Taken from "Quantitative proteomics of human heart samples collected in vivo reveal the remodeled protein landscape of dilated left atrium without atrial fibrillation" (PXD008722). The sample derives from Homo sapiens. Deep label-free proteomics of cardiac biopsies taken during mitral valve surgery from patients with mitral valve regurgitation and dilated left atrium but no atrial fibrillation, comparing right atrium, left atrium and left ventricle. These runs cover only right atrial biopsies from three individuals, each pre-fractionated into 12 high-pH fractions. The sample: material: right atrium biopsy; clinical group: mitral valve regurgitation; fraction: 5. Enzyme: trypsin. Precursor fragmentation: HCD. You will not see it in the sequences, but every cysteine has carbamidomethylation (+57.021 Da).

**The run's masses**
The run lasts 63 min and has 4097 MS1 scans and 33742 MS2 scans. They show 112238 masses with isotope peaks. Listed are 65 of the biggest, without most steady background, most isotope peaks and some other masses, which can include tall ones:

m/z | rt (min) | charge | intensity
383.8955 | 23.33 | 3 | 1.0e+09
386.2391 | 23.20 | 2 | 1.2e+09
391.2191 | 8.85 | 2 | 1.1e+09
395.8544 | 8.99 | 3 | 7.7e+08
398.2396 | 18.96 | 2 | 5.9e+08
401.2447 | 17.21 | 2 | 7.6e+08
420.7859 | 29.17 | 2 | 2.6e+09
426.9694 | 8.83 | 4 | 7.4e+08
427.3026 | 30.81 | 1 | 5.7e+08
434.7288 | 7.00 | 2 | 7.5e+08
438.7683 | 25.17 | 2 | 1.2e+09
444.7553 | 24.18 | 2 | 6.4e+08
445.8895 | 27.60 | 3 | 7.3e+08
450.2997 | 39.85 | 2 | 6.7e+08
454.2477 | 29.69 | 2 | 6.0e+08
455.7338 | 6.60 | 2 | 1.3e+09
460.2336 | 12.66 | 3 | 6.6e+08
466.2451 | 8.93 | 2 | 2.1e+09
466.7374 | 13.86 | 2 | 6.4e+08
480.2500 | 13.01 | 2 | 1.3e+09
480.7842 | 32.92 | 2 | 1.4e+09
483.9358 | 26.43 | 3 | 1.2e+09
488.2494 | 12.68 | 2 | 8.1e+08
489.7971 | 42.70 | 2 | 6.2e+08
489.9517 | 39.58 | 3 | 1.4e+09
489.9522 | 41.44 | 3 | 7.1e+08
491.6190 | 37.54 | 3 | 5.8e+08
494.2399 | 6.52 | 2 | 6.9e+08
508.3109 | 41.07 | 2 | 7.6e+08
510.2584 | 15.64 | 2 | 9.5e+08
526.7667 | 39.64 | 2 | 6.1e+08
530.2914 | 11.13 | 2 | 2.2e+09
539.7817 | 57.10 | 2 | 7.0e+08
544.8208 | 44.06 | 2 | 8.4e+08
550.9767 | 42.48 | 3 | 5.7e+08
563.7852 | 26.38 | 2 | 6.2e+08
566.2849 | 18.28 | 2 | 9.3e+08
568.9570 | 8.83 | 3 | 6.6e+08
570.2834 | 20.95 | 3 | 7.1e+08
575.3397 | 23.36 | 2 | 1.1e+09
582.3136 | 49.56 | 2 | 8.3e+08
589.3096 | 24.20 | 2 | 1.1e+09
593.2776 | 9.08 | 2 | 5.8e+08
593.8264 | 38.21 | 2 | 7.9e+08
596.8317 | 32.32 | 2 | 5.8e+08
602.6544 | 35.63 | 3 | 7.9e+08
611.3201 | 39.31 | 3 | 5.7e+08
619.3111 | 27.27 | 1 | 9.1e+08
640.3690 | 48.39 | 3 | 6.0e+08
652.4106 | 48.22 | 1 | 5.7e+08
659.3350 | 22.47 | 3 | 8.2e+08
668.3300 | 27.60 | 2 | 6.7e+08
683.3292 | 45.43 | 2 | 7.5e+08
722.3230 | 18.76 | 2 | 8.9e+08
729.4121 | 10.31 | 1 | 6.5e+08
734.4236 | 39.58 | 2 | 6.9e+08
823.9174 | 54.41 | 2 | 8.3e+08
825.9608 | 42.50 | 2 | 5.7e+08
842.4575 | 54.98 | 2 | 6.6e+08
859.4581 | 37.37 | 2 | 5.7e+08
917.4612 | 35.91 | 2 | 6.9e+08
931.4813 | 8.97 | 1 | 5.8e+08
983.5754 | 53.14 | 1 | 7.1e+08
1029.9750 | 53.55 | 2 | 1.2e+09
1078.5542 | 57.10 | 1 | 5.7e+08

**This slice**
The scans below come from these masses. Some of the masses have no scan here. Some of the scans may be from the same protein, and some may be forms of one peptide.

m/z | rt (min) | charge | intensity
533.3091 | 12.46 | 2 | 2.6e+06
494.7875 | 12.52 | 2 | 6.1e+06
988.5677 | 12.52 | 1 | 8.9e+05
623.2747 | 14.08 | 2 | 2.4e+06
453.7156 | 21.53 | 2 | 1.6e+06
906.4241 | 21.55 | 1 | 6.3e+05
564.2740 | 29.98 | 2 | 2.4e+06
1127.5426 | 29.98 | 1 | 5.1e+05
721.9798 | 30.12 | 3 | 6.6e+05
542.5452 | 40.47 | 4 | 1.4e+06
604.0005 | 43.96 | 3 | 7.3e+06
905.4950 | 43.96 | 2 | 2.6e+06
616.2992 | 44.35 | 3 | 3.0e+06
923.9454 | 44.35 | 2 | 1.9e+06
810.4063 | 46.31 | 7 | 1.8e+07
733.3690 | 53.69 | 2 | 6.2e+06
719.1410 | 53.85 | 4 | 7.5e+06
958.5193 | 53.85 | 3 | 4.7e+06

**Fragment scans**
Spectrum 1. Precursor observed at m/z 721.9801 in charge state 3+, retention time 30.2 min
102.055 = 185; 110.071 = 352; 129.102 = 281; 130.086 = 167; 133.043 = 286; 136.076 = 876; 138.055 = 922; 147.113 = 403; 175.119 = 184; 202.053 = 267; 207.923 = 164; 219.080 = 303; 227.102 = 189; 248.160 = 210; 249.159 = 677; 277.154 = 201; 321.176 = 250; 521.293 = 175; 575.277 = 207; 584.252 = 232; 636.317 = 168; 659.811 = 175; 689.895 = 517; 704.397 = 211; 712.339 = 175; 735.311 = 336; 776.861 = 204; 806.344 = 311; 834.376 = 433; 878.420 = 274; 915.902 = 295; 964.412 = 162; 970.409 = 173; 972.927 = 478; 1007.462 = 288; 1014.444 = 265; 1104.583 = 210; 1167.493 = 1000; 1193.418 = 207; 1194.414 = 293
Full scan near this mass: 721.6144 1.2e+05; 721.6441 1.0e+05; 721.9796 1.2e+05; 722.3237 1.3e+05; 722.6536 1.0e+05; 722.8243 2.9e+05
Sequence: AM[Oxidation]NYDEEVDETREVSMTK with an M+1 precursor
Reliability: 90%
Alternatives: none close
From: Titin (TTN, Q8WZ42)
Fragment ions: {"y1": 147.113, "y2": 248.160, "y12(2+)": 712.339, "y13(2+)": 776.861, "y14(2+)": 834.376, "y15(2+)": 915.902, "y16(2+)": 972.927, "b2": 219.080, "y1-H2O": 129.102, "y1-NH3": 130.086, "y16-NH3(2+)": 964.412, "Imm-E": 102.055, "Imm-Y": 136.076}

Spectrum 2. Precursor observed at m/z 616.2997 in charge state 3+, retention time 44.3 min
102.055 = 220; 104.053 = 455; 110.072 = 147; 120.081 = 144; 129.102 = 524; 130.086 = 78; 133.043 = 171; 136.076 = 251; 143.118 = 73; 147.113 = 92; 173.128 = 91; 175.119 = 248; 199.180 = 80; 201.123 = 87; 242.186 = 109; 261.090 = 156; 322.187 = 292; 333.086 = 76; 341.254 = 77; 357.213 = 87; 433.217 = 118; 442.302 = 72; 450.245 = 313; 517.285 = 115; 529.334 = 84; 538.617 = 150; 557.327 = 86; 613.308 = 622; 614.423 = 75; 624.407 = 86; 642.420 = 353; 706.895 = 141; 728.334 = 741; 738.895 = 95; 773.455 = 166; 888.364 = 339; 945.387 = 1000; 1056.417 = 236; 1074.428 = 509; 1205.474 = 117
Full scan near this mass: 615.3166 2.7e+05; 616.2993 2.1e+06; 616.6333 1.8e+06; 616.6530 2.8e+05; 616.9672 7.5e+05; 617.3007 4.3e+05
Sequence: LKVTSLMEGCDYQFR
Reliability: 98%
Alternatives: none close
From: Titin (TTN, Q8WZ42)
Fragment ions: {"y1": 175.119, "y2": 322.187, "y3": 450.245, "y4": 613.308, "y5": 728.334, "y6": 888.364, "y7": 945.387, "y8": 1074.428, "y9": 1205.474, "b2": 242.186, "b3": 341.254, "b4": 442.302, "b5": 529.334, "b6": 642.420, "b7": 773.455, "y3-NH3": 433.217, "y8-H2O": 1056.417, "b6-H2O": 624.407, "a6": 614.423, "int(VT-CO)": 173.128, "int(VT)": 201.123, "int(ME)": 261.090, "int(GCD)": 333.086, "Imm-E": 102.055, "Imm-M": 104.053, "Imm-F": 120.081, "Imm-C(cam)": 133.043, "Imm-Y": 136.076}

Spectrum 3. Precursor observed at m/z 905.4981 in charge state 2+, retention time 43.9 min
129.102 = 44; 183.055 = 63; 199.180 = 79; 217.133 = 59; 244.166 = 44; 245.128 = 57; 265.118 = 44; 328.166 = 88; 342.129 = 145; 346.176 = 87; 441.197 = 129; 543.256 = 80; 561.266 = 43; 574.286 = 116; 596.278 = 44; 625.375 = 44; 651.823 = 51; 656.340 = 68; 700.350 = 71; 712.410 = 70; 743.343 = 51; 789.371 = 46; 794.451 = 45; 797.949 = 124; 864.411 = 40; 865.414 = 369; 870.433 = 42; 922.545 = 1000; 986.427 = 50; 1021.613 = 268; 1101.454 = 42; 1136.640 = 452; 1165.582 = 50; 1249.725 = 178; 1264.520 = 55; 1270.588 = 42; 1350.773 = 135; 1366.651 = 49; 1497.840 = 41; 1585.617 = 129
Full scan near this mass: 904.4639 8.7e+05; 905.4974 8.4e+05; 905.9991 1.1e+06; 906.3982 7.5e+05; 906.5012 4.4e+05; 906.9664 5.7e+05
Sequence: AGSPFTIDVPISGRPAPK
Reliability: 99%
Alternatives: none close
From: Titin (TTN, Q8WZ42)
Fragment ions: {"y2": 244.166, "y6": 625.375, "y7": 712.410, "y9": 922.545, "y10": 1021.613, "y11": 1136.640, "y12": 1249.725, "y13": 1350.773, "y14": 1497.840, "y15(2+)": 797.949, "b6": 561.266, "b8": 789.371, "y1-H2O": 129.102, "b6-H2O": 543.256, "b7-H2O": 656.340, "b9-H2O": 870.433, "int(PF-CO)": 217.133, "int(PF)": 245.128, "int(PFT-H2O)": 328.166, "int(PFT)": 346.176, "int(PFTID)": 574.286}

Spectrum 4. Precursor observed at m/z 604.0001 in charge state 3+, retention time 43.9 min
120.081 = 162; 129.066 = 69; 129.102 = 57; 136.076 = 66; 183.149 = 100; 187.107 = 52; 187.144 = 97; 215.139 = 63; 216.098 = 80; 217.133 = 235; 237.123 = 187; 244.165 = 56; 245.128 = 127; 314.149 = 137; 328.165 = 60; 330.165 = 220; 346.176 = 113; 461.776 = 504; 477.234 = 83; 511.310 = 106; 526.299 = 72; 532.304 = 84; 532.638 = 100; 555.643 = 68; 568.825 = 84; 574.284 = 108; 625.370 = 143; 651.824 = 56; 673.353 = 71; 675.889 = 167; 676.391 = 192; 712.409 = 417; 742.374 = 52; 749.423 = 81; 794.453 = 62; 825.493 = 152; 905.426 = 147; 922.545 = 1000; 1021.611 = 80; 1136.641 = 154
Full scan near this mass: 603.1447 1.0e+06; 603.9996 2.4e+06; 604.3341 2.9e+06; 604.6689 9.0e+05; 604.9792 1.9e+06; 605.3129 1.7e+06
The same neutral mass as scan 3, in a different charge state and at about the same time. Recurring here: scan 3's y2, y7, y9, y10 and y11.
Sequence: AGSPFTIDVPISGRPAPK
Reliability: 99%
Alternatives: none close
From: Titin (TTN, Q8WZ42)
Fragment ions: {"y2": 244.165, "y7": 712.409, "y8": 825.493, "y9": 922.545, "y9(2+)": 461.776, "y10": 1021.611, "y10(2+)": 511.310, "y11": 1136.641, "y11(2+)": 568.825, "y13(2+)": 675.889, "y14(2+)": 749.423, "y15(3+)": 532.304, "b2": 129.066, "b3": 216.098, "y1-H2O": 129.102, "int(TI-CO)": 187.144, "int(TI)": 215.139, "int(PF-CO)": 217.133, "int(PF)": 245.128, "int(PFT-H2O)": 328.165, "int(TID)": 330.165, "int(PFT)": 346.176, "int(FTID)": 477.234, "int(PFTID)": 574.284, "int(PFTIDV)": 673.353, "Imm-F": 120.081, "y15(3+) M+1": 532.638, "y13(2+) M+1": 676.391}

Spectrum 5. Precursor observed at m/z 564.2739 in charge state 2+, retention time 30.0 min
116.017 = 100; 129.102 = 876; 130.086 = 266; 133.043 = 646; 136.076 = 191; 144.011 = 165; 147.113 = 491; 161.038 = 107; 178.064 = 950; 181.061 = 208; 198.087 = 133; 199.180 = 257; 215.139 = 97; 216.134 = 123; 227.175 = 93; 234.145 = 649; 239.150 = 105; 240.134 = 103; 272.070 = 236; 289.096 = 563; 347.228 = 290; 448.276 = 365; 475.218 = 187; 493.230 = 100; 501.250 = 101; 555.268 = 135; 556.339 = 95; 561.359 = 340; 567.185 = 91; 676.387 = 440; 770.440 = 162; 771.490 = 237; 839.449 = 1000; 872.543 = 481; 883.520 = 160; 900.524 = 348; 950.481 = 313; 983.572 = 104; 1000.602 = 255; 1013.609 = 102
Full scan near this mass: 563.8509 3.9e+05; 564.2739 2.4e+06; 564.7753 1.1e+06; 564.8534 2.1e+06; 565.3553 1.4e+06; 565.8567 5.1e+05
Sequence: CQYDLTLSK
Reliability: 99%
Alternatives: none close
From: Titin (TTN, Q8WZ42)
Fragment ions: {"y1": 147.113, "y2": 234.145, "y3": 347.228, "y4": 448.276, "y5": 561.359, "y6": 676.387, "y7": 839.449, "b2": 289.096, "b4": 567.185, "y1-H2O": 129.102, "y1-NH3": 130.086, "y2-H2O": 216.134, "y8-NH3": 950.481, "b2-NH3": 272.070, "a1": 133.043, "parent-H2O(2+)": 555.268, "int(LT)": 215.139, "int(YDLT)": 493.230, "Imm-Y": 136.076}

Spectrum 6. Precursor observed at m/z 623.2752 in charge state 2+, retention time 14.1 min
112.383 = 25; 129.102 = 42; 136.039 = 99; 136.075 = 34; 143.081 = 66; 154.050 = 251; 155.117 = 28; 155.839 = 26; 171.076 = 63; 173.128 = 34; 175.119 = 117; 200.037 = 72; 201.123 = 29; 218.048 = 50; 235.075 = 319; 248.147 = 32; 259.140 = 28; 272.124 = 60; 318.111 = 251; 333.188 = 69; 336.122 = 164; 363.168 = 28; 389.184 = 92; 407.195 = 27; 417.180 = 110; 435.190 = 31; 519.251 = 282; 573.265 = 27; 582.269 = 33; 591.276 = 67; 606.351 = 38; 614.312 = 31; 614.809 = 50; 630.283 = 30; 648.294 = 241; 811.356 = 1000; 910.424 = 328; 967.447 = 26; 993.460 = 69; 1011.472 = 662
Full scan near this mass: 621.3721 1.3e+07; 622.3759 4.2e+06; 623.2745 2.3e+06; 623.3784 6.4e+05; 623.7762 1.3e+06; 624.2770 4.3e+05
Sequence: SM[Oxidation]TVYEGESAR
Reliability: 99%
Alternatives: none close
From: Titin (TTN, Q8WZ42)
Fragment ions: {"y1": 175.119, "y3": 333.188, "y5": 519.251, "y6": 648.294, "y7": 811.356, "y8": 910.424, "y9": 1011.472, "b2": 235.075, "b3": 336.122, "b4": 435.190, "y6-H2O": 630.283, "y9-H2O": 993.460, "b2-CH4SO": 171.076, "b3-CH4SO": 272.124, "b3-H2O": 318.111, "b4-H2O": 417.180, "a4": 407.195, "parent-CH4SO(2+)": 591.276, "int(TV-CO)": 173.128, "int(TV)": 201.123, "Imm-Y": 136.075}

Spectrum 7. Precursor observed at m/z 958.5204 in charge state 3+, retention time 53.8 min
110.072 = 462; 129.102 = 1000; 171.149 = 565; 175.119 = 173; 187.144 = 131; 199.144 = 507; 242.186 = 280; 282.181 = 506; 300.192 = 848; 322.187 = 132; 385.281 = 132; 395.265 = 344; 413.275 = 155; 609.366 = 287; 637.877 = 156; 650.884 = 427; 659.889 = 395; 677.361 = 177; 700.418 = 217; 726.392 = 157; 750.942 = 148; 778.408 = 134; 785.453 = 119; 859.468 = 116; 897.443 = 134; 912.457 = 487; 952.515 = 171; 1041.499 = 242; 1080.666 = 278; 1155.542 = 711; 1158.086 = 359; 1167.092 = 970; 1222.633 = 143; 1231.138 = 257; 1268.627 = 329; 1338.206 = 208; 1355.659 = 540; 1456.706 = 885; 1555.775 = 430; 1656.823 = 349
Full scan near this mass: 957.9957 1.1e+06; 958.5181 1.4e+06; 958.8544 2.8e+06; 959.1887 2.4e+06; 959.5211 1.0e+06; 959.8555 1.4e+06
Sequence: VVTLKPTVLEHTVTSLNEGEQYLFR
Reliability: 99%
Alternatives: none close
From: Titin (TTN, Q8WZ42)
Fragment ions: {"y1": 175.119, "y2": 322.187, "y5": 726.392, "y7": 912.457, "y8": 1041.499, "y9": 1155.542, "y10": 1268.627, "y11": 1355.659, "y12": 1456.706, "y13": 1555.775, "y14": 1656.823, "y15(2+)": 897.443, "y20(2+)": 1167.092, "y21(2+)": 1231.138, "y23(2+)": 1338.206, "b2": 199.144, "b3": 300.192, "b4": 413.275, "b10": 1080.666, "b11(2+)": 609.366, "b12(2+)": 659.889, "y20-H2O(2+)": 1158.086, "y21-NH3(2+)": 1222.633, "b3-H2O": 282.181, "b4-H2O": 395.265, "b12-H2O(2+)": 650.884, "b13-H2O(2+)": 700.418, "b14-H2O(2+)": 750.942, "a2": 171.149, "a4": 385.281, "parent-H2O(3+)": 952.515, "int(LK)": 242.186, "int(PTVLEH)": 677.361, "Imm-H": 110.072}

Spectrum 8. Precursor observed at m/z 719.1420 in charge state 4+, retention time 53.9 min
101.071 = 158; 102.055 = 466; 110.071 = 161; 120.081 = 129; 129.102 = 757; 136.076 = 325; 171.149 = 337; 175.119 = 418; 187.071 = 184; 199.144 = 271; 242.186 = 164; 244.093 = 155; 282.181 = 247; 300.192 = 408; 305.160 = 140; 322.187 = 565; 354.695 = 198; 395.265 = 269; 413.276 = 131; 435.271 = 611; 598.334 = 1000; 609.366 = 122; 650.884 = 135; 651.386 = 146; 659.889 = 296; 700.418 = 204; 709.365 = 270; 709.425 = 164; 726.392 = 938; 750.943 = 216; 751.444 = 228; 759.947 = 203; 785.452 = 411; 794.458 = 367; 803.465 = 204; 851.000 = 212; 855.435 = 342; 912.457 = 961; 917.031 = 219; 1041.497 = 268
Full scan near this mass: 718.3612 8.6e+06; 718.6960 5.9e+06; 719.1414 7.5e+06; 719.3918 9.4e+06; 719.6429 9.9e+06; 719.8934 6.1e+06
Same neutral mass as scan 7, in a different charge state and at about the same time. Shared peaks include that scan's b4, b11(2+), b12(2+), y1, y2, y5, y7 and y8.
Sequence: VVTLKPTVLEHTVTSLNEGEQYLFR
Reliability: 99%
Alternatives: none close
From: Titin (TTN, Q8WZ42)
Fragment ions: {"y1": 175.119, "y2": 322.187, "y3": 435.271, "y4": 598.334, "y5": 726.392, "y6": 855.435, "y7": 912.457, "y8": 1041.497, "b2": 199.144, "b3": 300.192, "b4": 413.276, "b11(2+)": 609.366, "b12(2+)": 659.889, "b13(2+)": 709.425, "b14(2+)": 759.947, "b15(2+)": 803.465, "b17(2+)": 917.031, "y2-NH3": 305.160, "y5-NH3": 709.365, "b3-H2O": 282.181, "b4-H2O": 395.265, "b12-H2O(2+)": 650.884, "b13-H2O(2+)": 700.418, "b14-H2O(2+)": 750.943, "b15-H2O(2+)": 794.458, "b16-H2O(2+)": 851.000, "a2": 171.149, "int(EG)": 187.071, "int(LK)": 242.186, "int(NE)": 244.093, "Imm-Q": 101.071, "Imm-E": 102.055, "Imm-H": 110.071, "Imm-F": 120.081, "Imm-Y": 136.076, "b12-H2O(2+) M+1": 651.386, "b14-H2O(2+) M+1": 751.444}

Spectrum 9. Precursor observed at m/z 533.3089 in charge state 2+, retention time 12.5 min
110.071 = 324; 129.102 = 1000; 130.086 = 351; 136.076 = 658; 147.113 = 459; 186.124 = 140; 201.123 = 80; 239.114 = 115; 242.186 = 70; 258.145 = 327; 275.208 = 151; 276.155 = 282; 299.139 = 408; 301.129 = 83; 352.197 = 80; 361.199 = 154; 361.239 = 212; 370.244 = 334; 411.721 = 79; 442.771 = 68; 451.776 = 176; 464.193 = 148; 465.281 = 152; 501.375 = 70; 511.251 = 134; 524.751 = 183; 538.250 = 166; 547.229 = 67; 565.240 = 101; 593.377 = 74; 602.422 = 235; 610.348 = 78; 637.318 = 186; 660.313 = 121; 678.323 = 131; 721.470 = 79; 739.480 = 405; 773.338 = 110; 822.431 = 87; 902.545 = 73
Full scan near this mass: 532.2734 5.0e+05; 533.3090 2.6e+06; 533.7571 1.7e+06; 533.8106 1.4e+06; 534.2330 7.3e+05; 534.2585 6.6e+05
Sequence: YYHTLIKK
Reliability: 99%
Alternatives: none close
From: Titin (TTN, Q8WZ42)
Fragment ions: {"y1": 147.113, "y2": 275.208, "y4": 501.375, "y5": 602.422, "y6": 739.480, "y6(2+)": 370.244, "y7": 902.545, "y7(2+)": 451.776, "b3": 464.193, "b4": 565.240, "b5": 678.323, "y1-H2O": 129.102, "y1-NH3": 130.086, "y6-H2O": 721.470, "y6-H2O(2+)": 361.239, "y7-H2O(2+)": 442.771, "b4-H2O": 547.229, "b5-H2O": 660.313, "a2": 299.139, "int(HT)": 239.114, "int(IK)": 242.186, "int(YH)": 301.129, "int(HTL)": 352.197, "int(HTLI)": 465.281, "Imm-H": 110.071, "Imm-Y": 136.076}

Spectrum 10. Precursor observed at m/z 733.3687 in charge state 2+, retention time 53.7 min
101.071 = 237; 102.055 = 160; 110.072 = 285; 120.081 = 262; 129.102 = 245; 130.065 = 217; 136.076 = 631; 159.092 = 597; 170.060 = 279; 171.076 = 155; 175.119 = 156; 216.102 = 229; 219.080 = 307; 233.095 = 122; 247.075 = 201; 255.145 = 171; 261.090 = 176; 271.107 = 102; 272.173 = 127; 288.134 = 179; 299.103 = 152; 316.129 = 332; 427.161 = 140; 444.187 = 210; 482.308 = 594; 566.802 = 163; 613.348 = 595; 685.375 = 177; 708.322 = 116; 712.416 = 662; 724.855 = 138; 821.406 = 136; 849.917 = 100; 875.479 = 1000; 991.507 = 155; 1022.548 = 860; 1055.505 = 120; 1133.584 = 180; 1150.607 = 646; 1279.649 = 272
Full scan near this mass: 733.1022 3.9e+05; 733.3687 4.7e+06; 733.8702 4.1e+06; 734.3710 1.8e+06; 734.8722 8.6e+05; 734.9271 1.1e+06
Sequence: WEQFYVMPLPR
Reliability: 99%
Alternatives: none close
From: Titin (TTN, Q8WZ42)
Fragment ions: {"y1": 175.119, "y2": 272.173, "y4": 482.308, "y5": 613.348, "y6": 712.416, "y7": 875.479, "y8": 1022.548, "y9": 1150.607, "y10": 1279.649, "b2": 316.129, "b3": 444.187, "y2-NH3": 255.145, "y9-NH3": 1133.584, "b3-NH3": 427.161, "a2": 288.134, "parent-NH3(2+)": 724.855, "Imm-Q": 101.071, "Imm-E": 102.055, "Imm-F": 120.081, "Imm-Y": 136.076, "Imm-W": 159.092}

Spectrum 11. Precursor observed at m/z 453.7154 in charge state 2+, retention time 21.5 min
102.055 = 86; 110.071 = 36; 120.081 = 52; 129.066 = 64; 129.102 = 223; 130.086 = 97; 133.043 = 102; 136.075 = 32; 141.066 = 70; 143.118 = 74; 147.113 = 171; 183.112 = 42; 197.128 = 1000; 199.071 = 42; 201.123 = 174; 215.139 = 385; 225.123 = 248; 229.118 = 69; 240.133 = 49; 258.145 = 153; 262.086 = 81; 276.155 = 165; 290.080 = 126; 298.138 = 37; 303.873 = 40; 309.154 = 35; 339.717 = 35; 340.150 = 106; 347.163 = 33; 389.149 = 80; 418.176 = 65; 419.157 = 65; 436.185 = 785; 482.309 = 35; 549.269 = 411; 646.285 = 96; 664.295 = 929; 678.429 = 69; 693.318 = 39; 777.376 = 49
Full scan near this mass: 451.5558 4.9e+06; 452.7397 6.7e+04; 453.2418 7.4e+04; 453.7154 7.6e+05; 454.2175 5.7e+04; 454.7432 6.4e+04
Sequence: ELDLCEK
Reliability: 99%
Alternatives: none close
From: Titin (TTN, Q8WZ42)
Fragment ions: {"y1": 147.113, "y2": 276.155, "y3": 436.185, "y4": 549.269, "y5": 664.295, "y6": 777.376, "y1-H2O": 129.102, "y1-NH3": 130.086, "y2-H2O": 258.145, "y3-H2O": 418.176, "y3-NH3": 419.157, "y5-H2O": 646.285, "b2-H2O": 225.123, "b3-H2O": 340.150, "a1": 102.055, "a2": 215.139, "int(LD-CO)": 201.123, "int(LD)": 229.118, "int(CE-CO)": 262.086, "int(CE)": 290.080, "int(DLC)": 389.149, "Imm-C(cam)": 133.043}

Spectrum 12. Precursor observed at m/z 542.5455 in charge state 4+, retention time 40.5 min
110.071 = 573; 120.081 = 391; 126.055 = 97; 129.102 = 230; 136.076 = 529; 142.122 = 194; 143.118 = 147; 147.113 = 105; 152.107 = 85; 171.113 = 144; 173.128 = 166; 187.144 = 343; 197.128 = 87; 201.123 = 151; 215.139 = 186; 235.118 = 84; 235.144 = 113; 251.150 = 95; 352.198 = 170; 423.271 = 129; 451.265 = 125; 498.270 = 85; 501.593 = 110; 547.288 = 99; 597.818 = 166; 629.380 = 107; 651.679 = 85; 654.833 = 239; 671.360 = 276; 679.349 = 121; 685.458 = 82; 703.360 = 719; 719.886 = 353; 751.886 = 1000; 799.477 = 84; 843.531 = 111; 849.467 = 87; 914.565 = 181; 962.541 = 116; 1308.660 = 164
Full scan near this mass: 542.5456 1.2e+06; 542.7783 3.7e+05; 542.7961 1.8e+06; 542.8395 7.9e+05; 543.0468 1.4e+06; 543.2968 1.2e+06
Sequence: LTVTLHPPPTDSTLRPM[Oxidation]FK
Reliability: 90%
Alternatives: none close
From: Titin (TTN, Q8WZ42)
Fragment ions: {"y1": 147.113, "y8(2+)": 498.270, "y11": 1308.660, "y11(2+)": 654.833, "y12(2+)": 703.360, "y13(2+)": 751.886, "y13(3+)": 501.593, "y17(3+)": 651.679, "b2": 215.139, "y1-H2O": 129.102, "y12-CH4SO(2+)": 671.360, "y13-CH4SO(2+)": 719.886, "b2-H2O": 197.128, "a2": 187.144, "int(TV-CO)": 173.128, "int(TV)": 201.123, "int(HP)": 235.118, "int(LH)": 251.150, "int(TLH)": 352.198, "int(VTLH)": 451.265, "Imm-H": 110.071, "Imm-F": 120.081}

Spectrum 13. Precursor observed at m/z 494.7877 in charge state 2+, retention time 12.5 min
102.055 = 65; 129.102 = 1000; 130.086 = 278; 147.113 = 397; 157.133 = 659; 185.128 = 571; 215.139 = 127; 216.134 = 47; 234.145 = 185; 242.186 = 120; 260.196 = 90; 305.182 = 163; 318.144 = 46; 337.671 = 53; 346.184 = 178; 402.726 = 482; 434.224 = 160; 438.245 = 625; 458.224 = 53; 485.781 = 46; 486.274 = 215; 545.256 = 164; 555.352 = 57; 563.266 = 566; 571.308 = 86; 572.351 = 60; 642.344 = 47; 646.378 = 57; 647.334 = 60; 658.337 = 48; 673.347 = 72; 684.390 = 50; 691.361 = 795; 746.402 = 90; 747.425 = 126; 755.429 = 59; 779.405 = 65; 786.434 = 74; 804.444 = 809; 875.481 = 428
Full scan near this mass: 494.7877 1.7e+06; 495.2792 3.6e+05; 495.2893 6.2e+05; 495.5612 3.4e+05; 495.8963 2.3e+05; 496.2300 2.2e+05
Sequence: LALKEEASK
Reliability: 99%
Alternatives: none close
From: Titin (TTN, Q8WZ42)
Fragment ions: {"y1": 147.113, "y2": 234.145, "y3": 305.182, "y4": 434.224, "y5": 563.266, "y6": 691.361, "y6(2+)": 346.184, "y7": 804.444, "y7(2+)": 402.726, "y8": 875.481, "y8(2+)": 438.245, "b2": 185.128, "b5": 555.352, "b6": 684.390, "b7": 755.429, "y1-H2O": 129.102, "y1-NH3": 130.086, "y2-H2O": 216.134, "y5-H2O": 545.256, "y6-H2O": 673.347, "y6-NH3(2+)": 337.671, "y7-H2O": 786.434, "a2": 157.133, "parent-H2O(2+)": 485.781, "parent-NH3(2+)": 486.274, "int(LK)": 242.186, "int(KEEA)": 458.224, "Imm-E": 102.055}

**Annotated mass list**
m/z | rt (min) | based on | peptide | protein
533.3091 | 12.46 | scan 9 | YYHTLIKK | TTN
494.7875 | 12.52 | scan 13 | LALKEEASK | TTN
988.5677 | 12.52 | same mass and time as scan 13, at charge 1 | LALKEEASK | TTN
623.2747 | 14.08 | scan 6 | SM[Oxidation]TVYEGESAR | TTN
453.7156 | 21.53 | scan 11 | ELDLCEK | TTN
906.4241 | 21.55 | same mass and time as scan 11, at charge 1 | ELDLCEK | TTN
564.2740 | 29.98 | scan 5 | CQYDLTLSK | TTN
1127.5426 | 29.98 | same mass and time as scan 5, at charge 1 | CQYDLTLSK | TTN
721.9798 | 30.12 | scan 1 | AM[Oxidation]NYDEEVDETREVSMTK with an M+1 precursor | TTN
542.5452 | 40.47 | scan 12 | LTVTLHPPPTDSTLRPM[Oxidation]FK | TTN
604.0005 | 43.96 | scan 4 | AGSPFTIDVPISGRPAPK | TTN
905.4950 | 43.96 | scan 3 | AGSPFTIDVPISGRPAPK | TTN
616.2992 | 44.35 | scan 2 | LKVTSLMEGCDYQFR | TTN
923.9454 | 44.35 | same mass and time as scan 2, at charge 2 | LKVTSLMEGCDYQFR | TTN
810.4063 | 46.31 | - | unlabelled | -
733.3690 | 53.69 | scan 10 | WEQFYVMPLPR | TTN
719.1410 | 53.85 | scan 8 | VVTLKPTVLEHTVTSLNEGEQYLFR | TTN
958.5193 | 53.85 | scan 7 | VVTLKPTVLEHTVTSLNEGEQYLFR | TTN

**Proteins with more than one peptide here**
- Scans 1, 2, 3, 4, 5, 6, 7, 8, 9, 10, 11, 12 and 13: 11 peptides of Titin (TTN, Q8WZ42). These scans cover residues 29588-29605, 30014-30020, 30227-30241, 30611-30635, 32148-32165, 32452-32459, 32707-32725, 32959-32969, 33496-33506, 33920-33928 and 34047-34055 of its 34350 residues.